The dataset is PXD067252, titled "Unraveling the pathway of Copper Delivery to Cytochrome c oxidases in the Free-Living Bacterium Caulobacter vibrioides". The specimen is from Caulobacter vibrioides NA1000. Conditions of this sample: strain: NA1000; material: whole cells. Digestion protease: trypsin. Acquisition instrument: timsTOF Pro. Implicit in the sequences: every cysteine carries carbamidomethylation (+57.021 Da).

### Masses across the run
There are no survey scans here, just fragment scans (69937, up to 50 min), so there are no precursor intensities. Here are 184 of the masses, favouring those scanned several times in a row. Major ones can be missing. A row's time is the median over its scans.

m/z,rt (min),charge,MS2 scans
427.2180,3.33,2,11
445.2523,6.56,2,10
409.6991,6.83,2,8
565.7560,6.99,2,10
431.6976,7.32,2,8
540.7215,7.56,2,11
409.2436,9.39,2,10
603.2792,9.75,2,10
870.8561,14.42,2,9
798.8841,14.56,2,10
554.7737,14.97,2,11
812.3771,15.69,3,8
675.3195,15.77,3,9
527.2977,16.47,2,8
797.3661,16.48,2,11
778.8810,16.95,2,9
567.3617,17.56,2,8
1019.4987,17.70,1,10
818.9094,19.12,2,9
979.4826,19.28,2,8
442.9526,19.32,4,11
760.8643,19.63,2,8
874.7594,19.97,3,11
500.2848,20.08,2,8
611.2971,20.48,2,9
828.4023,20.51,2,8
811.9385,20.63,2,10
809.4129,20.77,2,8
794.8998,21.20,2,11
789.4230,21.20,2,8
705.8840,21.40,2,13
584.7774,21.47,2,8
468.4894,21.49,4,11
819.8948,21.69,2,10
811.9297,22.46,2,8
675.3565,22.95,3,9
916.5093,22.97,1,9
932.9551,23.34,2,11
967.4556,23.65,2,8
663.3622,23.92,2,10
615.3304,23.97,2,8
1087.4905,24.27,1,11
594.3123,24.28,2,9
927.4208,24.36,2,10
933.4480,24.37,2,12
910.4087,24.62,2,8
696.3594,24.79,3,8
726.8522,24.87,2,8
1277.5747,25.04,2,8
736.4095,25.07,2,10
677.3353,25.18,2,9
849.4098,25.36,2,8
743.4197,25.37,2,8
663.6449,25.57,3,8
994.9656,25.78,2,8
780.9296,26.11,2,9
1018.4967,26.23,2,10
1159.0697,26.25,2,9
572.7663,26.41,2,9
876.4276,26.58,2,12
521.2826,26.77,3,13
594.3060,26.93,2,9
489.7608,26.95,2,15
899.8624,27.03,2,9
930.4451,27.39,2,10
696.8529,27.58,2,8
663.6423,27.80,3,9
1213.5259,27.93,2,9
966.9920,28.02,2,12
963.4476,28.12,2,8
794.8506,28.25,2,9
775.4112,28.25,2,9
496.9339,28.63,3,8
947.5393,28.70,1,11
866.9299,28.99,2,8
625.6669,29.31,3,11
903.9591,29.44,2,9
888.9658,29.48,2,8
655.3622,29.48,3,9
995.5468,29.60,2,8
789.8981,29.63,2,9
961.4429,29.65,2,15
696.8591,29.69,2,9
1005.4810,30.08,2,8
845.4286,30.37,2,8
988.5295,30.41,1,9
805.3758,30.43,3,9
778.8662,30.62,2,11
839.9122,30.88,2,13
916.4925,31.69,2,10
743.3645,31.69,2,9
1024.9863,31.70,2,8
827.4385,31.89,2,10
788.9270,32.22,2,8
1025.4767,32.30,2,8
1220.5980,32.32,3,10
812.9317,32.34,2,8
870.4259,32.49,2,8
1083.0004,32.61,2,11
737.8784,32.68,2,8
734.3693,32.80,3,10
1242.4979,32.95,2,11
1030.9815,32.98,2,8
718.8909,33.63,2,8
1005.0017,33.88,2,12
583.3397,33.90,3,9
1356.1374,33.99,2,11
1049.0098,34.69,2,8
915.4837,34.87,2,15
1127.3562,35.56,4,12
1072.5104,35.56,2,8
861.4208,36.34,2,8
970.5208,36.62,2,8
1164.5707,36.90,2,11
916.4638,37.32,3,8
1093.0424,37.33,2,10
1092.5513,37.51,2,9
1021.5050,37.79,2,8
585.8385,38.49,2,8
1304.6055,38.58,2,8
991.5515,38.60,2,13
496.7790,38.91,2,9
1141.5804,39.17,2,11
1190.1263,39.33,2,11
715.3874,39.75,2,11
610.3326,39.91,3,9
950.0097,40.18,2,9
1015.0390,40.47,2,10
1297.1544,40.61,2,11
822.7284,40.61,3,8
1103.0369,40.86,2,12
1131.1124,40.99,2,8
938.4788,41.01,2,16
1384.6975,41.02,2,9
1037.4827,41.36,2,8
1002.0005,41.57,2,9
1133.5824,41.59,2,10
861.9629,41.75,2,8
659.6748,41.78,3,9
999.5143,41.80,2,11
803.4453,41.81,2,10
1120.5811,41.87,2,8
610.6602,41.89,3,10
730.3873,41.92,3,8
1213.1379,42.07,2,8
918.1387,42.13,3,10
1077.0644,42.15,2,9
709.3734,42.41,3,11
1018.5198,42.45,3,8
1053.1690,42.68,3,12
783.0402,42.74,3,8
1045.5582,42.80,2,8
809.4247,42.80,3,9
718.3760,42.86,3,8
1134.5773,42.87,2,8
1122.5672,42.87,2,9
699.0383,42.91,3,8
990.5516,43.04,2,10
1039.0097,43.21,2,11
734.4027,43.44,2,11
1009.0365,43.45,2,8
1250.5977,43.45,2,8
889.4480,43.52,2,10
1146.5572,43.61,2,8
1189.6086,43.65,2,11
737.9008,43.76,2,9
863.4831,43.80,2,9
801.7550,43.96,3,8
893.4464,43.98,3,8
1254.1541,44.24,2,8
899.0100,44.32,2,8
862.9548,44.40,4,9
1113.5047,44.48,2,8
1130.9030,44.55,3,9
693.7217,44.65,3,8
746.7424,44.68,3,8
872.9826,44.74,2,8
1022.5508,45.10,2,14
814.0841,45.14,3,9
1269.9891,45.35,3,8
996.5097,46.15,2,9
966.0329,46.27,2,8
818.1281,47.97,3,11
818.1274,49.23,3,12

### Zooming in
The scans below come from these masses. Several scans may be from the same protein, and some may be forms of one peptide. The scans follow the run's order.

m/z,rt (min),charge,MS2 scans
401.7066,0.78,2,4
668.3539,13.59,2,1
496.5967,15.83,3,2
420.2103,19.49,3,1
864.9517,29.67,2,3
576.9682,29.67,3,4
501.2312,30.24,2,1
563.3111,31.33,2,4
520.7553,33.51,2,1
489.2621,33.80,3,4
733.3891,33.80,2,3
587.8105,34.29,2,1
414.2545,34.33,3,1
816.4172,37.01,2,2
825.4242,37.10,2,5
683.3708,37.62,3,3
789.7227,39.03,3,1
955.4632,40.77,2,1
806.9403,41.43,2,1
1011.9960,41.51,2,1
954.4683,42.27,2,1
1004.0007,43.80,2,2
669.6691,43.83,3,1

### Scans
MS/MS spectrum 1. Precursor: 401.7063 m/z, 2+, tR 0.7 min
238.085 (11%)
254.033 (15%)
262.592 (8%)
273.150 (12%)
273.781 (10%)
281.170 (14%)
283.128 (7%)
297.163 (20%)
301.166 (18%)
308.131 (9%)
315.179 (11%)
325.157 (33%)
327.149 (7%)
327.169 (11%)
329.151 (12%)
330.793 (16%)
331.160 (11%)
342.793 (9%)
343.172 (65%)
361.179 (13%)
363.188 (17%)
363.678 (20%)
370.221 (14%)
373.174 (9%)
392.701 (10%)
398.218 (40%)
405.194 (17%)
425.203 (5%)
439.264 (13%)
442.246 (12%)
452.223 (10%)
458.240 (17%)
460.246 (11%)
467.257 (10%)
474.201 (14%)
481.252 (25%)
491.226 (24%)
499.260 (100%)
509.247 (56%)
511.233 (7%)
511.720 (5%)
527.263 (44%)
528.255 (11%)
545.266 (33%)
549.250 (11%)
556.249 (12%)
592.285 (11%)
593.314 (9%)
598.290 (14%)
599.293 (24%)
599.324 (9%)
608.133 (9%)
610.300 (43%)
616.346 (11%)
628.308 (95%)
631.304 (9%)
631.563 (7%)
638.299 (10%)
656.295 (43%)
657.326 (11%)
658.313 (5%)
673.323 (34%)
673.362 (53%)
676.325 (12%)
Assignments: y3 (363.188), y4 (460.246), y5 (616.346), y6 (673.362), b3 (343.172), b5 (527.263), b6 (656.295), y5-NH3 (599.324), b3-H2O (325.157), b5-H2O (509.247), b6-H2O (638.299), a3 (315.179), a5 (499.260), a6 (628.308), precursor-H2O++ (392.701), int. GRPS (398.218)
Best candidate: EGRPSEK
Match confidence: confident, 99%
Alternative assignments: none found

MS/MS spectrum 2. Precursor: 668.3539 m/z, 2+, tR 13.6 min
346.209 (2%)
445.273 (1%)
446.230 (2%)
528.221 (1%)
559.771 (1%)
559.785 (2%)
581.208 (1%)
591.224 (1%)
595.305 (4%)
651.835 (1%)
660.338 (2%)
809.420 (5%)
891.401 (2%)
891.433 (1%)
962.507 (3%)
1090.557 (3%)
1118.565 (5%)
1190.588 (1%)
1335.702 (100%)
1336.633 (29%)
Assignments: y4 (346.209), y5 (445.273), b7 (891.433), b10 (1118.565), b10++ (559.785), b11++ (595.305), y11-NH3 (1190.588), precursor (1335.702)
Best candidate: KQDRYEAVGAAK
Match confidence: probable, 90%
Alternative assignments: none found

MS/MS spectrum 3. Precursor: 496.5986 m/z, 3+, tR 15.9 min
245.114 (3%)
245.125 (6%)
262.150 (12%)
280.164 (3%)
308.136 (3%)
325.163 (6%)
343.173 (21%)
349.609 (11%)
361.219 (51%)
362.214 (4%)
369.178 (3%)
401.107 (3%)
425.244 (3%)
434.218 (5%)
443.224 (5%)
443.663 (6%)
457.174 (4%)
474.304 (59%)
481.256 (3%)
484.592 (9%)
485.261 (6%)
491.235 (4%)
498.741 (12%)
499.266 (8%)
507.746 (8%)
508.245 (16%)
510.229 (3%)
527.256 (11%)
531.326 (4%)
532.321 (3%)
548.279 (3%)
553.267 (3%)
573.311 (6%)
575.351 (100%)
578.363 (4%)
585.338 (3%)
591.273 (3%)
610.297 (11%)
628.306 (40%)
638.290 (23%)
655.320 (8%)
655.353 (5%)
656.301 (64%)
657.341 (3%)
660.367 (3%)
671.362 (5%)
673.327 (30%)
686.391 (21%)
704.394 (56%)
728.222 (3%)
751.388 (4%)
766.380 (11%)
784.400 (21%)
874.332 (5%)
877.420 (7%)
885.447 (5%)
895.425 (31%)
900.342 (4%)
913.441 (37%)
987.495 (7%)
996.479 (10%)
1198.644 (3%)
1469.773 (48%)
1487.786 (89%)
Against scan 1, this peptide measures about 685.38 Da heavier. Recurring here: scan 1's b3, b5 and b6.
Assignments: y2 (262.150), y3 (361.219), y4 (474.304), y5 (575.351), y6 (704.394), y10++ (573.311), b3 (343.173), b5 (527.256), b6 (656.301), b7 (784.400), b8 (913.441), b9++ (507.746), b12++ (657.341), y2-NH3 (245.125), y12-NH3++ (671.362), b3-H2O (325.163), b5-NH3 (510.229), b6-H2O (638.290), b7-H2O (766.380), b8-H2O (895.425), b9-H2O (996.479), b9-H2O++ (498.741), a5 (499.266), a6 (628.306), a8 (885.447), precursor (1487.786)
Best candidate: EGRPSEKETLVSR
Match confidence: confident, 99%
Alternative assignments: none found

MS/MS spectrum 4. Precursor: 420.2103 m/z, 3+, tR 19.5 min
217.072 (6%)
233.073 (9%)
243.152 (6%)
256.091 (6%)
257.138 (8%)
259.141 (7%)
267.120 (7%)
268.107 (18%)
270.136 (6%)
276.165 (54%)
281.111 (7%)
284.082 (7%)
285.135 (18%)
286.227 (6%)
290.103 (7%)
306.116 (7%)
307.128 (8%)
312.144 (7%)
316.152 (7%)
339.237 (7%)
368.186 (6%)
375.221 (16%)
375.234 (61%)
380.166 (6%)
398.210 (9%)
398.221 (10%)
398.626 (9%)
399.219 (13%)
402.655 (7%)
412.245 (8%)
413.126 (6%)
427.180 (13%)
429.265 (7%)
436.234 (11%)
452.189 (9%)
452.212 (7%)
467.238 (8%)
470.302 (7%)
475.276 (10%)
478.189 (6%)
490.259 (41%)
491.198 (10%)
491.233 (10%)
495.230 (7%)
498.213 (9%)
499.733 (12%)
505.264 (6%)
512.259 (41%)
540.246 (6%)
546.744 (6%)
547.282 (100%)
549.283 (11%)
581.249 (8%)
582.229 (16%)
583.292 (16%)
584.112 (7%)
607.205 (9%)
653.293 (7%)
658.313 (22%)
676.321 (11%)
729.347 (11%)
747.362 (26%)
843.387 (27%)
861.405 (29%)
Assignments: y2 (276.165), y3 (375.234), y4 (490.259), y5 (547.282), y6 (676.321), y7 (747.362), y8 (861.405), y9++ (499.733), b3 (398.221), b4 (512.259), b5 (583.292), y2-NH3 (259.141), y6-H2O (658.313), y7-H2O (729.347), y8-H2O (843.387), b2-H2O (243.152), b4-NH3 (495.230), int. FH-CO (257.138), int. FH (285.135), int. HNAE (452.189)
Best candidate: LFHNAEGDVTR
Match confidence: confident, 99%
Alternative assignments: none found

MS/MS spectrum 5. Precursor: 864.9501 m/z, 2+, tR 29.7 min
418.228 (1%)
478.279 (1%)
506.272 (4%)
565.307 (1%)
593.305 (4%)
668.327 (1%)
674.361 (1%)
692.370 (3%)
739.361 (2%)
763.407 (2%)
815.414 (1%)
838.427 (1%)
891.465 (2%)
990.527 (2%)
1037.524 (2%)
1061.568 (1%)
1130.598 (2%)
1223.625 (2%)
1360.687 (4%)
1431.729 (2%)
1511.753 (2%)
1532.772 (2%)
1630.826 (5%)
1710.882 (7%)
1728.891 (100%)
Assignments: y4 (418.228), y6 (668.327), y7 (739.361), y8 (838.427), y10 (1037.524), y12 (1223.625), y13 (1360.687), y14 (1431.729), y15 (1532.772), y16++ (815.414), b5 (506.272), b6 (593.305), b7 (692.370), b8 (763.407), b9 (891.465), b10 (990.527), b11 (1061.568), b15 (1511.753), b7-H2O (674.361), b12-H2O (1130.598), a5 (478.279), a6 (565.307), precursor (1728.891)
Best candidate: VPTAHSVAQVASYAEAK
Match confidence: confident, 99%
Alternative assignments: none found

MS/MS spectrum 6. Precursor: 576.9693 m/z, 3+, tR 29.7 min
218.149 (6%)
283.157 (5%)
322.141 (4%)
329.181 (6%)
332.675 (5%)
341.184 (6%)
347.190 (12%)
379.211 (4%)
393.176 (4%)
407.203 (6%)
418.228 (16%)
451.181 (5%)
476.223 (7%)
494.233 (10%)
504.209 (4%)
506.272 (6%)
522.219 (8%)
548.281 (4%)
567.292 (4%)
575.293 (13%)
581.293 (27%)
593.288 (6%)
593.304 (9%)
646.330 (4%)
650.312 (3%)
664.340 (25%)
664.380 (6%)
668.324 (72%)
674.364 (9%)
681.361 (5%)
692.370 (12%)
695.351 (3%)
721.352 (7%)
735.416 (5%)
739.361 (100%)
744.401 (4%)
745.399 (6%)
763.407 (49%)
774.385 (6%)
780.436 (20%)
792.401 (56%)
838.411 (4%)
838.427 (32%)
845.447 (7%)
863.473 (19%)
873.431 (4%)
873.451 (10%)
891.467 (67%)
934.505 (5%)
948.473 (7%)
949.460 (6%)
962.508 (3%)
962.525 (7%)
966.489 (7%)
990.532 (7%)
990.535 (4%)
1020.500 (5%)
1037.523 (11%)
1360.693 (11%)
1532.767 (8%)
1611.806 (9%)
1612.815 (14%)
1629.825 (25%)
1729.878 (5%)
Same neutral mass as scan 5, at another charge and at about the same time. Recurring here: scan 5's b10, y4, y6, y7, y8, y10, y13 and y15.
Assignments: y2 (218.149), y3 (347.190), y4 (418.228), y5 (581.293), y6 (668.324), y7 (739.361), y8 (838.427), y9 (966.489), y10 (1037.523), y13 (1360.693), y15 (1532.767), y16 (1629.825), b5 (506.272), b6 (593.304), b7 (692.370), b8 (763.407), b9 (891.467), b10 (990.535), y3-H2O (329.181), y6-H2O (650.312), y7-H2O (721.352), y9-H2O (948.473), y9-NH3 (949.460), y10-NH3 (1020.500), y16-H2O (1611.806), b6-H2O (575.293), b7-H2O (674.364), b8-H2O (745.399), b9-H2O (873.451), a7 (664.380), a8 (735.416), a9 (863.473), int. ASY (322.141), int. ASYA (393.176), int. PTAH (407.203), int. SYAE (451.181), int. PTAHS (494.233), y16-H2O isotope (1612.815)
Best candidate: VPTAHSVAQVASYAEAK
Match confidence: confident, 99%
Alternative assignments: none found

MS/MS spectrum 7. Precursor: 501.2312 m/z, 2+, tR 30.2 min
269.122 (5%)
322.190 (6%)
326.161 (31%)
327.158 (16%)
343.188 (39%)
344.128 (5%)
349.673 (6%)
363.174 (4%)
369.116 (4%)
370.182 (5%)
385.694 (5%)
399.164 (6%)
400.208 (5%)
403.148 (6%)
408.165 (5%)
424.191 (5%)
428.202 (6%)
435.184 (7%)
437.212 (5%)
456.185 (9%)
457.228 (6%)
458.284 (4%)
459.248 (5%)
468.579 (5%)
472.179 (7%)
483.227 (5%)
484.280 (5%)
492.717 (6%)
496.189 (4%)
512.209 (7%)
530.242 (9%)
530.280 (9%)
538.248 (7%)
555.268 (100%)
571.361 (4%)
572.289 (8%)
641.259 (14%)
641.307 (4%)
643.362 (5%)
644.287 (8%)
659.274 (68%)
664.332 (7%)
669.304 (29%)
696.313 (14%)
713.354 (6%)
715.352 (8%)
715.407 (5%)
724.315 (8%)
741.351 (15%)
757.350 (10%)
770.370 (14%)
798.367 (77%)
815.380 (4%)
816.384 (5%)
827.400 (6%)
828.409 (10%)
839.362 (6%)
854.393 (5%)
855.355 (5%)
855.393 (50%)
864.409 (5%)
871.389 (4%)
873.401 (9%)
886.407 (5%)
Assignments: y6 (659.274), y7 (815.380), b2 (343.188), b4 (555.268), b5 (741.351), b6 (798.367), b7 (855.393), b7++ (428.202), y6-H2O (641.259), b2-NH3 (326.161), b4-NH3 (538.248), b5-NH3 (724.315), a5 (713.354), a6 (770.370), a7 (827.400), precursor-NH3++ (492.717), int. PDW (399.164), int. PDWG (456.185)
Best candidate: WRPDWGGQ
Match confidence: confident, 99%
Alternative assignments: none found

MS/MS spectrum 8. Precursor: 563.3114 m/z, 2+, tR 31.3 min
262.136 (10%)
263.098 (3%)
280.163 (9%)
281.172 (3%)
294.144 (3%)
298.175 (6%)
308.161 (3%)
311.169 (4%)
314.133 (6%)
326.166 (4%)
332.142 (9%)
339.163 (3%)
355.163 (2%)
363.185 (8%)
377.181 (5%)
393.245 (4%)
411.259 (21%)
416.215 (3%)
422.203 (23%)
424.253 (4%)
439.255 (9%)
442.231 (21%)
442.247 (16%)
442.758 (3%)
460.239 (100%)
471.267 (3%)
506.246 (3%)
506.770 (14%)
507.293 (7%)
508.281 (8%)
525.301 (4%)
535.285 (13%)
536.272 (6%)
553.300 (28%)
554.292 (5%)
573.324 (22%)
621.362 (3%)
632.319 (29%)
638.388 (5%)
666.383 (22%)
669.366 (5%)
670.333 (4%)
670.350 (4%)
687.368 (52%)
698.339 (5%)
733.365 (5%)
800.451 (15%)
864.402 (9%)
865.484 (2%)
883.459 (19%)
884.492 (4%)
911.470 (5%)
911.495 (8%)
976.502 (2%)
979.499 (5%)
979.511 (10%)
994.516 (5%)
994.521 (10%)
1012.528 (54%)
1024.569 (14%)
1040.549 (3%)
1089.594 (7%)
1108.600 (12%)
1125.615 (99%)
Assignments: y2 (262.136), y3 (363.185), y4 (460.239), y5 (573.324), y6 (687.368), y7 (800.451), y8++ (442.247), y9 (1012.528), y9++ (506.770), b4 (439.255), b5 (553.300), b6 (666.383), b9 (979.511), y4-H2O (442.231), y6-NH3 (670.333), y8-H2O (865.484), y9-H2O (994.521), b3-H2O (308.161), b5-H2O (535.285), b5-NH3 (536.272), a3 (298.175), a4 (411.259), a5 (525.301), a6 (638.388), precursor (1125.615), int. T(-h2o)IN (311.169), int. PTD (314.133), int. T(-h2o)INI (424.253)
Best candidate: IET(-h2o)INIPTDK
Match confidence: probable, 90%
Alternative assignments: none found

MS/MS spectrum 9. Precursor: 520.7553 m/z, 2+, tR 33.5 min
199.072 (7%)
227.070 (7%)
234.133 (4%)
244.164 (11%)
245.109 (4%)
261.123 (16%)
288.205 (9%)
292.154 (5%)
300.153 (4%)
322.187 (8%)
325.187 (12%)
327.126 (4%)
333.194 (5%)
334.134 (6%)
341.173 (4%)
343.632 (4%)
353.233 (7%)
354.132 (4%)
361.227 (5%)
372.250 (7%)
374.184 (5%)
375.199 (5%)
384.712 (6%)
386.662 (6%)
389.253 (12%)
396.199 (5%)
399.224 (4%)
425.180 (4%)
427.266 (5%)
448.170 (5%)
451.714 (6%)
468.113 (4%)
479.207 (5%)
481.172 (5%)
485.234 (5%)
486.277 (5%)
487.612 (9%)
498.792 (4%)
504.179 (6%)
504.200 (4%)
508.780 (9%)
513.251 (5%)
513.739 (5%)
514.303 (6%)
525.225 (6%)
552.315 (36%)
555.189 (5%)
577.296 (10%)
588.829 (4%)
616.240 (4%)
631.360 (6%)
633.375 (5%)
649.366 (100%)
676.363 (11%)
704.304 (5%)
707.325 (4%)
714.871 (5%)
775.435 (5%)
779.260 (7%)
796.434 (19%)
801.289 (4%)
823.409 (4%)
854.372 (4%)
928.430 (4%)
Assignments: y2 (288.205), y3 (389.253), y4 (552.315), y5 (649.366), y5++ (325.187), y6 (796.434), y5-H2O (631.360), b2-H2O (227.070)
Best candidate: EDFPYTIR
Match confidence: confident, 99%
Alternative assignments: none found

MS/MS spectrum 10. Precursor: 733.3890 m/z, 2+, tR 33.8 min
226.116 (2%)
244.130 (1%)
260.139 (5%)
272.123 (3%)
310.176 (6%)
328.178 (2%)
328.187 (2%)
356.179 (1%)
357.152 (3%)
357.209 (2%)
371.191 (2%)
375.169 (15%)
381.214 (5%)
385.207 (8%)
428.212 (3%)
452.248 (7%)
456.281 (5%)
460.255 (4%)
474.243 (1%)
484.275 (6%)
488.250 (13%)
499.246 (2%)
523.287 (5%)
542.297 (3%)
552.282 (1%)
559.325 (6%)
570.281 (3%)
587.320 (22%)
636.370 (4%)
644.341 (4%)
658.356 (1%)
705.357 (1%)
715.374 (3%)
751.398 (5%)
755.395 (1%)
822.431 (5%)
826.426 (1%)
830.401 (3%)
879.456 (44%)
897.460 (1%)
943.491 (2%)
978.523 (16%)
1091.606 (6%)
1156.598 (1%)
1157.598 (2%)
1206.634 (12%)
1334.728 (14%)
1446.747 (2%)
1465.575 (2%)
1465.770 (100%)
Assignments: y2 (310.176), y3 (381.214), y4 (452.248), y5 (523.287), y6 (636.370), y7 (751.398), y8 (822.431), y9 (879.456), y10 (978.523), y11 (1091.606), y12 (1206.634), y13 (1334.728), b2 (260.139), b3 (375.169), b4 (488.250), b5 (587.320), b6 (644.341), b7 (715.374), b8 (830.401), b9 (943.491), b12 (1156.598), a4 (460.255), a5 (559.325), precursor (1465.770), int. KD (244.130), int. DLV (328.187), int. ADIA (371.191), int. DLVG (385.207), int. KDLV (456.281), b12 isotope (1157.598)
Best candidate: MKDLVGADIAAAYK
Match confidence: confident, 99%
Alternative assignments: none found

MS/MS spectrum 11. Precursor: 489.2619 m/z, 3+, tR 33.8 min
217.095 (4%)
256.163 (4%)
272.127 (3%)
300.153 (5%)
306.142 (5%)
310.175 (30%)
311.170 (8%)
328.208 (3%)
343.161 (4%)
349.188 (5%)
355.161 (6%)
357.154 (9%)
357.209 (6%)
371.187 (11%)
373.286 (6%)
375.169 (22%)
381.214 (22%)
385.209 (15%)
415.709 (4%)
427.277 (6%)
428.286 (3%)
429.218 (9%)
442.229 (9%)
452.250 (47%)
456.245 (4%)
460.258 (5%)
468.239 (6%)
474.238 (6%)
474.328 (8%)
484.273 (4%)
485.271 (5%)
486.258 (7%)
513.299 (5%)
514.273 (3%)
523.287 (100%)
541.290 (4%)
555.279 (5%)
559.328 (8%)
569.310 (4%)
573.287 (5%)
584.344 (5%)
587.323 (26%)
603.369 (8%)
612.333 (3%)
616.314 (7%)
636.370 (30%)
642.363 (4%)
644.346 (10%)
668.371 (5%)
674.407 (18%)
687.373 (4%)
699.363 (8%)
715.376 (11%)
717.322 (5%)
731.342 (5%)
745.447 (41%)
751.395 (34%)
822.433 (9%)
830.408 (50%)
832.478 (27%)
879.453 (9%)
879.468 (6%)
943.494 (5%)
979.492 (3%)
Same neutral mass as scan 10, in a different charge state and at about the same time. The peaks in common include that scan's y2, y3, y4, y5, y6, y7, y8 and y9.
Assignments: y2 (310.175), y3 (381.214), y4 (452.250), y5 (523.287), y6 (636.370), y7 (751.395), y8 (822.433), y9 (879.453), b3 (375.169), b5 (587.323), b6 (644.346), b7 (715.376), b8 (830.408), b8++ (415.709), b9 (943.494), b3-H2O (357.154), b5-H2O (569.310), b7-H2O++ (349.188), a5 (559.328), int. ADI (300.153), int. AAY (306.142), int. VGAD (343.161), int. DLVG (385.209)
Best candidate: MKDLVGADIAAAYK
Match confidence: confident, 99%
Alternative assignments: none found

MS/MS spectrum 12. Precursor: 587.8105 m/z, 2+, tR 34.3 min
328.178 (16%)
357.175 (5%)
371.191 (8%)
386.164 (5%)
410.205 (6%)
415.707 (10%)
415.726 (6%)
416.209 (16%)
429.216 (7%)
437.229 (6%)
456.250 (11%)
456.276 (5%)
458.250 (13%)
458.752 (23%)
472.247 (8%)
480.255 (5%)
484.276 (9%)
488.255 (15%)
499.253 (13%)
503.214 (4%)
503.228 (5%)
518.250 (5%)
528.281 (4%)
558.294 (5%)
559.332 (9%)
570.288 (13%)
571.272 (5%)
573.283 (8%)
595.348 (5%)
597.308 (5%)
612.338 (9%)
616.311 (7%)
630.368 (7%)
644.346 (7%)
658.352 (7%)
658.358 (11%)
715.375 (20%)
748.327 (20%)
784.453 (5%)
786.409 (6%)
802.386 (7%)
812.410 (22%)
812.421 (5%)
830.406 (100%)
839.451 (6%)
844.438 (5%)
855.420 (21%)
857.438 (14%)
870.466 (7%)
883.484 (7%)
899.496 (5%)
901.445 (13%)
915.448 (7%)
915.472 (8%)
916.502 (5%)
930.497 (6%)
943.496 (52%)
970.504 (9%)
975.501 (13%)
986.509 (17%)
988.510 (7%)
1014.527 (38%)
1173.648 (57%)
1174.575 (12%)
Relative to scan 10, the neutral mass is about 291.16 Da lighter. The peaks in common include that scan's b4, b6, b7, b8 and b9. Moved by the same mass: scan 10's y12 to 915.472 (y10 here).
Assignments: y10 (915.472), b4 (488.255), b6 (644.346), b7 (715.375), b8 (830.406), b8++ (415.707), b9 (943.496), b9++ (472.247), b10 (1014.527), b5-NH3 (570.288), b8-H2O (812.410), b10-NH3++ (499.253), int. GADI (357.175), int. ADIA (371.191)
Best candidate: MKDLVGADIAAA
Match confidence: confident, 99%
Alternative assignments: none found

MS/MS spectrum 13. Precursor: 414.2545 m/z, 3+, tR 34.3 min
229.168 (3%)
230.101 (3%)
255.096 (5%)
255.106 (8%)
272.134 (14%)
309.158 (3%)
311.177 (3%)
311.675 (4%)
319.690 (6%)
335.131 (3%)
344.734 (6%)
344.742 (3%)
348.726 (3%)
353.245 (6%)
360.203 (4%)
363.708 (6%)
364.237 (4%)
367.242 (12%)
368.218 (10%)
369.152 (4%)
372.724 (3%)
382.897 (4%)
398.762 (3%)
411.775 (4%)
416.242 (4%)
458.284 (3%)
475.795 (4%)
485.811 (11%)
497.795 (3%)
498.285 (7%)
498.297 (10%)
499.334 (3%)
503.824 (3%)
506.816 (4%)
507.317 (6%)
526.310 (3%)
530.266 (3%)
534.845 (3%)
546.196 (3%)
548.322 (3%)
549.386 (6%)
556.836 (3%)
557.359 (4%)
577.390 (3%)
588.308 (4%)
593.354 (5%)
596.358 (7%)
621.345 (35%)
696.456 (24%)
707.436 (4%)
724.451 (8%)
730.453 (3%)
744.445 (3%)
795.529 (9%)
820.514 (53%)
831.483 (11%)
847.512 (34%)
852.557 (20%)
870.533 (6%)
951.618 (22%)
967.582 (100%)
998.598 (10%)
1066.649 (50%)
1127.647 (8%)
Assignments: b2 (272.134), b5++ (319.690), b6++ (368.218), b8++ (498.297), b2-NH3 (255.106), b5-NH3 (621.345), b5-NH3++ (311.177), b7-NH3 (831.483), b7-NH3++ (416.242)
Best candidate: DRPIRPLFVK
Match confidence: possible, 55%
Alternative assignments: none found

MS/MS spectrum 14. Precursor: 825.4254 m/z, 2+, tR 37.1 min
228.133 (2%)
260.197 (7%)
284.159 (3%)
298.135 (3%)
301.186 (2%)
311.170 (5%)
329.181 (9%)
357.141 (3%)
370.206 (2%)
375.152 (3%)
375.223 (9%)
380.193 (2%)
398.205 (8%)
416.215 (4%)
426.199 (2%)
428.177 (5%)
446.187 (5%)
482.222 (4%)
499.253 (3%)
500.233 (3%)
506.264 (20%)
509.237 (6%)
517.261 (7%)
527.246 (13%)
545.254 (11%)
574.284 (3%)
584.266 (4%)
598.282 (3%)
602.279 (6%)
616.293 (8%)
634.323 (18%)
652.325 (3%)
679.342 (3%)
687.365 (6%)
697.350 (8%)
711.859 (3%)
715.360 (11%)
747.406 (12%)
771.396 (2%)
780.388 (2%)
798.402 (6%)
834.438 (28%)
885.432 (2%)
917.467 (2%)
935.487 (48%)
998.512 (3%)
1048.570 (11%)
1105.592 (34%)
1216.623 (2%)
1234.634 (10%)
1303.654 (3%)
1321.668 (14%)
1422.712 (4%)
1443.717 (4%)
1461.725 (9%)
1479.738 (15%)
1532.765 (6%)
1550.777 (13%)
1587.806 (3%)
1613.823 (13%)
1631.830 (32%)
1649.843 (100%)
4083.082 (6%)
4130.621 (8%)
Assignments: y2 (260.197), y3 (375.223), y4 (506.264), y5 (634.323), y6 (747.406), y7 (834.438), y8 (935.487), y9 (1048.570), y10 (1105.592), y11 (1234.634), y12 (1321.668), y13 (1422.712), y13++ (711.859), y14 (1479.738), y15 (1550.777), b3 (228.133), b4 (329.181), b5 (416.215), b6 (545.254), b7 (602.279), b8 (715.360), y11-H2O (1216.623), y12-H2O (1303.654), y12-H2O++ (652.325), y14-H2O (1461.725), y15-H2O (1532.765), b4-H2O (311.170), b5-H2O (398.205), b6-H2O (527.246), b7-H2O (584.266), b8-H2O (697.350), b9-H2O (798.402), b10-H2O (885.432), b11-H2O (998.512), a4 (301.186), a6 (517.261), a7 (574.284), a8 (687.365), precursor (1649.843), int. GTSE (375.152)
Best candidate: VAGTSEGLTSLQMDIK
Match confidence: confident, 99%
Alternative assignments: none found

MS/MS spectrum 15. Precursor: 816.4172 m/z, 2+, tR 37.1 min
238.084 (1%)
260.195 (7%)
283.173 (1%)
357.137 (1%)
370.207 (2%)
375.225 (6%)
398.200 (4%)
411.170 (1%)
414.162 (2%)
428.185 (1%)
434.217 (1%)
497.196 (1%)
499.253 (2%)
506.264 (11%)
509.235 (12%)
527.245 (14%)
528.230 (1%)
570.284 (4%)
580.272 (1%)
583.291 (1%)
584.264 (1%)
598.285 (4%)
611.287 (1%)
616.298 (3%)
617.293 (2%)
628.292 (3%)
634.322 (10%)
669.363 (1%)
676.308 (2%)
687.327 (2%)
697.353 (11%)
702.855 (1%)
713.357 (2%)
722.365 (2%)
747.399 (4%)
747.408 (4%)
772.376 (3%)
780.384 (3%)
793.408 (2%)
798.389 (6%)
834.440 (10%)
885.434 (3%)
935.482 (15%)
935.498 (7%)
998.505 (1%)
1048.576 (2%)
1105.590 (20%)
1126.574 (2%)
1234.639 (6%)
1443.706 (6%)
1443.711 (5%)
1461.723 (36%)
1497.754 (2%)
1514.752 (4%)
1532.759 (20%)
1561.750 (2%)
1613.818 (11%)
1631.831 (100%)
Relative to scan 14, the neutral mass is about 18.02 Da lighter. The peaks in common include scan 14's y4, y5, y6, y7, y8, y9, y10 and y11. Moved by the same mass, divided by the ion's charge: scan 14's b5 to 398.200, b6 to 527.245, b7 to 584.264, b8 to 697.353, y13++ to 702.855.
Assignments: y2 (260.195), y3 (375.225), y4 (506.264), y5 (634.322), y6 (747.408), y7 (834.440), y8 (935.482), y9 (1048.576), y10 (1105.590), y11 (1234.639), y13++ (702.855), y14 (1461.723), y15 (1532.759), b5 (398.200), b6 (527.245), b7 (584.264), b8 (697.353), b9 (798.389), b10 (885.434), b11 (998.505), b12 (1126.574), y5-NH3 (617.293), y14-H2O (1443.711), y14-H2O++ (722.365), y15-H2O (1514.752), b6-H2O (509.235), b9-H2O (780.384), a5 (370.207), a6 (499.253), precursor (1631.831)
Best candidate: VAGT(-h2o)SEGLTSLQMDIK
Match confidence: possible, 50%
Alternative assignments: VAGTS(-h2o)EGLTSLQMDIK - possible, 40%
Same sequence; the site is what is uncertain.

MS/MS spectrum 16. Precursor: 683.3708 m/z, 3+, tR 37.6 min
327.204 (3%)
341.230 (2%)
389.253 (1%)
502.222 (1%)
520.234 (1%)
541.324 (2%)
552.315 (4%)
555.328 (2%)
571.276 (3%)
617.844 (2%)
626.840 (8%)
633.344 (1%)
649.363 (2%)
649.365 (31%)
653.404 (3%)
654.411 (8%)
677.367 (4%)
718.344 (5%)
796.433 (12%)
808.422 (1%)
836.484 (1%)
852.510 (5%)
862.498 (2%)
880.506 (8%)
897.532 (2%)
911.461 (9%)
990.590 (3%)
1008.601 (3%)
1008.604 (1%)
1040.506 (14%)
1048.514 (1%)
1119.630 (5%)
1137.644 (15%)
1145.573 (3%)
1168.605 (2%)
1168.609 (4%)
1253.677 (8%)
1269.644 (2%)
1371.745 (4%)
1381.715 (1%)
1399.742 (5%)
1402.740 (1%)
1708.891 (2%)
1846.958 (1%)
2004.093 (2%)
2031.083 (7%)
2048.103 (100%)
Against scan 9, this peptide measures about 1007.59 Da heavier. Recurring here: scan 9's y3, y4, y5 and y6.
Assignments: y3 (389.253), y4 (552.315), y5 (649.365), y6 (796.433), y7 (911.461), y8 (1040.506), y9 (1168.605), y10 (1269.644), b3 (341.230), b8 (880.506), b9 (1008.601), b10 (1137.644), b11++ (626.840), b12 (1399.742), y15-NH3 (1846.958), b8-H2O (862.498), b9-H2O (990.590), b10-H2O (1119.630), b12-H2O (1381.715), a8 (852.510), a12 (1371.745), precursor-H2O+++ (677.367), precursor (2048.103), int. PTK (327.204), int. PTKED (571.276), int. PTKEDF (718.344)
Best candidate: ALRPMLPTKEDFPYTIR
Match confidence: confident, 99%
Alternative assignments: none found

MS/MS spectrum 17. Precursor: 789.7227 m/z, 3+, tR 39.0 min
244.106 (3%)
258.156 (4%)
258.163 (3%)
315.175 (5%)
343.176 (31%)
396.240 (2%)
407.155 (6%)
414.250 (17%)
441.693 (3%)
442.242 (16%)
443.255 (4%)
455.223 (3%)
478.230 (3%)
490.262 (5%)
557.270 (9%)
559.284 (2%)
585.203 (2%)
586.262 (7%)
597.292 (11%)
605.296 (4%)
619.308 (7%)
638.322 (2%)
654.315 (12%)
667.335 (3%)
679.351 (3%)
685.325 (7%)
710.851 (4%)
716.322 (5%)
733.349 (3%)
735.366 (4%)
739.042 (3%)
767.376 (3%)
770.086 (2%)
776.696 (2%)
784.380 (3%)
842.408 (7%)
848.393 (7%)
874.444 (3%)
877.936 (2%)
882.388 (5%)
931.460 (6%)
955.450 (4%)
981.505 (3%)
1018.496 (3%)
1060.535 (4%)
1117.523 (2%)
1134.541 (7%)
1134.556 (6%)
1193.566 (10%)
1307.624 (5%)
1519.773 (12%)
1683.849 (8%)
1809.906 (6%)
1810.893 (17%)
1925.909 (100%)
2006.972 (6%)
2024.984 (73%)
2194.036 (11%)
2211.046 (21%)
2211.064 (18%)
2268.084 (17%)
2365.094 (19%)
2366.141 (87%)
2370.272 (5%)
Assignments: y5 (638.322), y7 (882.388), y7++ (441.693), y10 (1193.566), y10++ (597.292), y11 (1307.624), y11++ (654.315), y12++ (710.851), y13 (1519.773), y16 (1810.893), y17 (1925.909), y18 (2024.984), y19 (2211.064), y20 (2268.084), y20++ (1134.541), b3 (343.176), b4 (442.242), b5 (557.270), b7 (685.325), b8 (848.393), b10 (1060.535), y18-H2O (2006.972), y19-NH3 (2194.036), a4 (414.250), int. GW (244.106), int. DGAY (407.155), int. YVLN (490.262)
Best candidate: VGWVDGAYVLNPTLDEM(ox)KESK
Match confidence: confident, 99%
Alternative assignments: none found

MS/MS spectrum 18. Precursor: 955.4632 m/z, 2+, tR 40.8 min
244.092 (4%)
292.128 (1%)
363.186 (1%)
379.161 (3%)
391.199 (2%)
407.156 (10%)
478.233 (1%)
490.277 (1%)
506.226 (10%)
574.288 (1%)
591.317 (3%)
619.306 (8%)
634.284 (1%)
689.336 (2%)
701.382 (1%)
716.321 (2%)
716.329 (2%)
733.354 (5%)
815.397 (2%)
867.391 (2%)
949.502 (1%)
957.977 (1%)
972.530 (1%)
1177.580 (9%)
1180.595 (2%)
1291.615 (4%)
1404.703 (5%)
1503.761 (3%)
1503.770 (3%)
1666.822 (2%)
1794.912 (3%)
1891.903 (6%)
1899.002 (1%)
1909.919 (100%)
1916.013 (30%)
Assignments: y3 (363.186), y10 (1177.580), y11 (1291.615), y12 (1404.703), y13 (1503.770), y14 (1666.822), y16 (1794.912), b3 (244.092), b4 (407.156), b5 (506.226), b6 (619.306), b7 (733.354), b7-NH3 (716.321), a4 (379.161), a6 (591.317), precursor (1909.919), int. GAY (292.128), int. GAYV (391.199)
Best candidate: DGAYVLNPTLDEMKESK
Match confidence: probable, 90%
Alternative assignments: none found

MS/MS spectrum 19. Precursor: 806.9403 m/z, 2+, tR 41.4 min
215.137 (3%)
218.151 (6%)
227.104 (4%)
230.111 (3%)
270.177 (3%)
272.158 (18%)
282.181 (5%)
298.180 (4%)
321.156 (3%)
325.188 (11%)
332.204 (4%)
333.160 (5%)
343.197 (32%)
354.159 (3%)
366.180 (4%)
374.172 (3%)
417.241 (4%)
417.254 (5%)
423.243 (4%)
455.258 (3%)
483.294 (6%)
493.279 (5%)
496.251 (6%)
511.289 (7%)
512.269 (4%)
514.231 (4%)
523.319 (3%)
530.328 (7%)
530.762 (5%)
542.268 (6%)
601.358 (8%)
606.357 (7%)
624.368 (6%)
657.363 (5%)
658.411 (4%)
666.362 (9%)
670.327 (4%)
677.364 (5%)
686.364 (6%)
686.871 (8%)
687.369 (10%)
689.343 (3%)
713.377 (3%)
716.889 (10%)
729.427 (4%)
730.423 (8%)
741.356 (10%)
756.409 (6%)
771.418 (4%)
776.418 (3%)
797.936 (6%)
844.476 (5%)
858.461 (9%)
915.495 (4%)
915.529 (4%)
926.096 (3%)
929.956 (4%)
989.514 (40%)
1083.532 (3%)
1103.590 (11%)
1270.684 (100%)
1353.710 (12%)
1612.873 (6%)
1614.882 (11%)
Assignments: y2 (218.151), y4 (417.241), y5 (530.328), y6 (601.358), y7 (729.427), y8 (858.461), y9 (989.514), y12 (1270.684), y13++ (686.364), y15++ (771.418), b4 (343.197), b6 (511.289), b7 (624.368), b11 (1083.532), y13-H2O (1353.710), y13-H2O++ (677.364), b4-H2O (325.188), b6-H2O (493.279), b7-H2O (606.357), a6 (483.294), precursor-H2O++ (797.936), precursor (1612.873), int. IT (215.137), int. GIT (272.158), int. PAI (282.181), int. IME (374.172), y13++ isotope (686.871), y13++ 2nd isotope (687.369)
Best candidate: AGITPAIMEQALAQAK
Match confidence: confident, 99%
Alternative assignments: none found

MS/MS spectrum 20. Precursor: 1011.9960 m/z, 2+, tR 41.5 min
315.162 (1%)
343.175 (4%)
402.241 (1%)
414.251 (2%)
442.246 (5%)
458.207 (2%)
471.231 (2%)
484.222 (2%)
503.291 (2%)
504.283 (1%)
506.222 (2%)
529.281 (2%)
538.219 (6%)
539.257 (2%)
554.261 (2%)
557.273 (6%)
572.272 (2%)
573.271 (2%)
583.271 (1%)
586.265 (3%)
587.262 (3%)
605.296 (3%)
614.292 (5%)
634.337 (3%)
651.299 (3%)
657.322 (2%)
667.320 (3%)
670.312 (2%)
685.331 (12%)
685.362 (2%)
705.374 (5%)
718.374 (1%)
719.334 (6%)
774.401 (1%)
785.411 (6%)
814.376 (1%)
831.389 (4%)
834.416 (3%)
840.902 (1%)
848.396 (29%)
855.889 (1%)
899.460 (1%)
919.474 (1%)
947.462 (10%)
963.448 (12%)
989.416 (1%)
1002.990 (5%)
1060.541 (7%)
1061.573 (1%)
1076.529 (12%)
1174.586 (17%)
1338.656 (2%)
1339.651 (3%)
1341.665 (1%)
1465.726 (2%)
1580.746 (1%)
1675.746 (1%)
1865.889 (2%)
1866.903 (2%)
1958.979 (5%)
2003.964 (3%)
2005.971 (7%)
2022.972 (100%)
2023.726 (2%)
Relative to scan 17, the neutral mass is about 344.17 Da lighter. Shared peaks include scan 17's b3, b4, b5, b7, b8 and b10. Moved by the same mass: that scan's y7 to 538.219 (y4 here), y11 to 963.448 (y8 here), y19 to 1866.903 (y16 here).
Assignments: y4 (538.219), y5 (651.299), y8 (963.448), y9 (1076.529), y11 (1338.656), y15++ (840.902), y16 (1866.903), b3 (343.175), b4 (442.246), b5 (557.273), b6 (614.292), b7 (685.331), b8 (848.396), b9 (947.462), b10 (1060.541), b11 (1174.586), y7-H2O (831.389), b5-H2O (539.257), b7-H2O (667.320), a4 (414.251), precursor-H2O++ (1002.990), precursor (2022.972), int. GWVD (458.207), y11 isotope (1339.651)
Best candidate: VGWVDGAYVLNPTLDEM(ox)K
Match confidence: confident, 99%
Alternative assignments: none found
Likely co-fragmented peptide: SGVAEGAFENDLEAMTQVR [z=2] - y4 (503.291), b7 (572.272), y5 (634.337), y6 (705.374), b8 (719.334), y7 (834.416), y14 (1580.746)

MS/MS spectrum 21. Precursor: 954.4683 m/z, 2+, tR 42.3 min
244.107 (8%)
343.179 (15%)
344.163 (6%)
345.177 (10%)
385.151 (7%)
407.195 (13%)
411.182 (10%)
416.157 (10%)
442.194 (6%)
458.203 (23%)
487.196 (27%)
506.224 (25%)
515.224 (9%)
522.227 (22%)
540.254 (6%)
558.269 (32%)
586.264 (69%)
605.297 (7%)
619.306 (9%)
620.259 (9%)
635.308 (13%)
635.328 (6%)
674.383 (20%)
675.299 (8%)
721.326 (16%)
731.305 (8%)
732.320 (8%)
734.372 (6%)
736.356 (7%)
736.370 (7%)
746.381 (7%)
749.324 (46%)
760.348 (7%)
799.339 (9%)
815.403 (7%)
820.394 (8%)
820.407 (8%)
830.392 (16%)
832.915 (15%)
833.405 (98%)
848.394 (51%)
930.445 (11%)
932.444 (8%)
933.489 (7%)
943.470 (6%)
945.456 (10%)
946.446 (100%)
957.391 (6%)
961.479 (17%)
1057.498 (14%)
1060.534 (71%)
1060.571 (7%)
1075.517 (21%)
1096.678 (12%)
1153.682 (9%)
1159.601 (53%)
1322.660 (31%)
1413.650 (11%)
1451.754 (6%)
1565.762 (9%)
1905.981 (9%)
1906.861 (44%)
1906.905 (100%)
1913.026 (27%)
Assignments: y3 (407.195), y4 (522.227), y5 (635.308), y6 (736.356), y7 (833.405), y9 (1060.534), y10 (1159.601), y11 (1322.660), y14 (1565.762), y15++ (832.915), b2 (244.107), b3 (343.179), b4 (458.203), b5 (515.224), b6 (586.264), b7 (749.324), b8 (848.394), b9 (961.479), b10 (1075.517), y7-H2O (815.403), b8-H2O (830.392), b9-H2O (943.470), b10-H2O (1057.498), a6 (558.269), a7 (721.326), a8 (820.394), a9 (933.489), precursor-H2O++ (945.456)
Best candidate: GWVDGAYVLNPTLDEMK
Match confidence: confident, 99%
Alternative assignments: none found

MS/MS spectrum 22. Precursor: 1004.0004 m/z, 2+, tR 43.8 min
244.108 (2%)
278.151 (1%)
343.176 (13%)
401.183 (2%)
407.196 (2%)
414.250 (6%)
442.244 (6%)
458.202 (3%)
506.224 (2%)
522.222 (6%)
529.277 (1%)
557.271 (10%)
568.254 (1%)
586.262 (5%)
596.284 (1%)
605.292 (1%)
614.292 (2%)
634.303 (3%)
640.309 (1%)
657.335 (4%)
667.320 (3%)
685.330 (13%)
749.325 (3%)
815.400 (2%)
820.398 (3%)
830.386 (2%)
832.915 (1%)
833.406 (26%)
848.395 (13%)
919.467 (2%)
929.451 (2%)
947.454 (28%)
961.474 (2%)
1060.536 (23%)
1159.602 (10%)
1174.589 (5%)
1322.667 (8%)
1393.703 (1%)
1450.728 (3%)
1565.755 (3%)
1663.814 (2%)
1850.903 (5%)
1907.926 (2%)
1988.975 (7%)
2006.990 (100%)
Relative to scan 20, this peptide measures about 15.99 Da lighter. Recurring here: scan 20's b4, b5, b6, b7, b8, b9, b10 and b11. Moved by the same mass, divided by the ion's charge: scan 20's y4 to 522.222, y11 to 1322.667, y15++ to 832.915, y16 to 1850.903.
Assignments: y2 (278.151), y3 (407.196), y4 (522.222), y7 (833.406), y10 (1159.602), y11 (1322.667), y12 (1393.703), y13 (1450.728), y14 (1565.755), y15++ (832.915), y16 (1850.903), y17 (1907.926), b3 (343.176), b4 (442.244), b5 (557.271), b6 (614.292), b7 (685.330), b8 (848.395), b9 (947.454), b10 (1060.536), b11 (1174.589), y7-H2O (815.400), b6-H2O (596.284), b7-H2O (667.320), b8-H2O (830.386), b9-H2O (929.451), a4 (414.250), a5 (529.277), a7 (657.335), a8 (820.398), a9 (919.467), precursor (2006.990), int. GW (244.108), int. WVD (401.183), int. GWVD (458.202)
Best candidate: VGWVDGAYVLNPTLDEMK
Match confidence: confident, 99%
Alternative assignments: none found

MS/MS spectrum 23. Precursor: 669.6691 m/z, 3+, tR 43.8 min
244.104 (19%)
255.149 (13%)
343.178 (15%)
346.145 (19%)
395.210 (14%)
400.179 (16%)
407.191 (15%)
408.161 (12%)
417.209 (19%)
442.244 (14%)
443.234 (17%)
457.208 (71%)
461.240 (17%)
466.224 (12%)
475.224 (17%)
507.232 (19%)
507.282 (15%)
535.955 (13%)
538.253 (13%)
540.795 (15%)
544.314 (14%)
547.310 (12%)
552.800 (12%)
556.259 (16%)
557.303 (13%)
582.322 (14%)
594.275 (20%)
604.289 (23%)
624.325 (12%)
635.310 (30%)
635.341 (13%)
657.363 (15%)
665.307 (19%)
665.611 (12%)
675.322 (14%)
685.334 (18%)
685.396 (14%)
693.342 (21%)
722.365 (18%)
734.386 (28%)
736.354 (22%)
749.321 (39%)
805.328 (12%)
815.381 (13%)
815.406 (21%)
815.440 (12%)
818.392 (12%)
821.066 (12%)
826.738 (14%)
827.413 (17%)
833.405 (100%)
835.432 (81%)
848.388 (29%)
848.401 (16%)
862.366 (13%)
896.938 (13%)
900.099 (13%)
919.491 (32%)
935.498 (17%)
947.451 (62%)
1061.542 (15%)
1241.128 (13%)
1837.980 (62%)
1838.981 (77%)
The same neutral mass as scan 22, in a different charge state and at about the same time. Shared peaks include that scan's b3, b4, b7, b8, b9, y3 and y7.
Assignments: y3 (407.191), y5 (635.310), y6 (736.354), y7 (833.405), y7++ (417.209), b3 (343.178), b4 (442.244), b7 (685.334), b8 (848.388), b9 (947.451), y7-H2O (815.406), int. PTLDE (556.259)
Best candidate: VGWVDGAYVLNPTLDEMK
Match confidence: confident, 99%
Alternative assignments: none found

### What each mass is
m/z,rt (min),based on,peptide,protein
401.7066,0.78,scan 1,EGRPSEK,pnp
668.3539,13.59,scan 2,KQDRYEAVGAAK,pnp
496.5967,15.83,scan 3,EGRPSEKETLVSR,pnp
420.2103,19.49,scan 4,LFHNAEGDVTR,"Prolyl 4-hydroxylase, alpha subunit (A0A0H3CBT9)"
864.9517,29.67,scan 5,VPTAHSVAQVASYAEAK,"Prolyl 4-hydroxylase, alpha subunit (A0A0H3CBT9)"
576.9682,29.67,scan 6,VPTAHSVAQVASYAEAK,"Prolyl 4-hydroxylase, alpha subunit (A0A0H3CBT9)"
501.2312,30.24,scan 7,WRPDWGGQ,"Prolyl 4-hydroxylase, alpha subunit (A0A0H3CBT9)"
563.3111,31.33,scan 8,IET(-h2o)INIPTDK,pnp
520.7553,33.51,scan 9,EDFPYTIR,pnp
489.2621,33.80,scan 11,MKDLVGADIAAAYK,pnp
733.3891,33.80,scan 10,MKDLVGADIAAAYK,pnp
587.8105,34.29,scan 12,MKDLVGADIAAA,pnp
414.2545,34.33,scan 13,DRPIRPLFVK (uncertain),"pnp, if the peptide is right"
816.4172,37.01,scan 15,VAGT(-h2o)SEGLTSLQMDIK (site uncertain),pnp
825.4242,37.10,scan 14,VAGTSEGLTSLQMDIK,pnp
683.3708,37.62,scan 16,ALRPMLPTKEDFPYTIR,pnp
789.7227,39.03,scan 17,VGWVDGAYVLNPTLDEM(ox)KESK,pnp
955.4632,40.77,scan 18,DGAYVLNPTLDEMKESK,pnp
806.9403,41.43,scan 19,AGITPAIMEQALAQAK,pnp
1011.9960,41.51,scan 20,VGWVDGAYVLNPTLDEM(ox)K,pnp
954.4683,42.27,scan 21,GWVDGAYVLNPTLDEMK,pnp
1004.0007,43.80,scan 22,VGWVDGAYVLNPTLDEMK,pnp
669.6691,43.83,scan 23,VGWVDGAYVLNPTLDEMK,pnp

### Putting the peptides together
- Scans 1, 2, 3, 8, 9, 10, 11, 12, 14, 15, 16, 17, 18, 19, 20, 21, 22 and 23: 14 peptides of Polyribonucleotide nucleotidyltransferase (pnp, B8GWZ0). These scans cover residues 81-93, 154-174, 245-258, 262-273, 412-428, 497-512, 514-529 and 557-566 of its 712 residues. Scan 13 may belong here too.
- Scans 4, 5, 6 and 7: 3 peptides of Prolyl 4-hydroxylase, alpha subunit (CCNA_02912, A0A0H3CBT9). These scans cover residues 179-186, 188-198 and 212-228 of its 243 residues.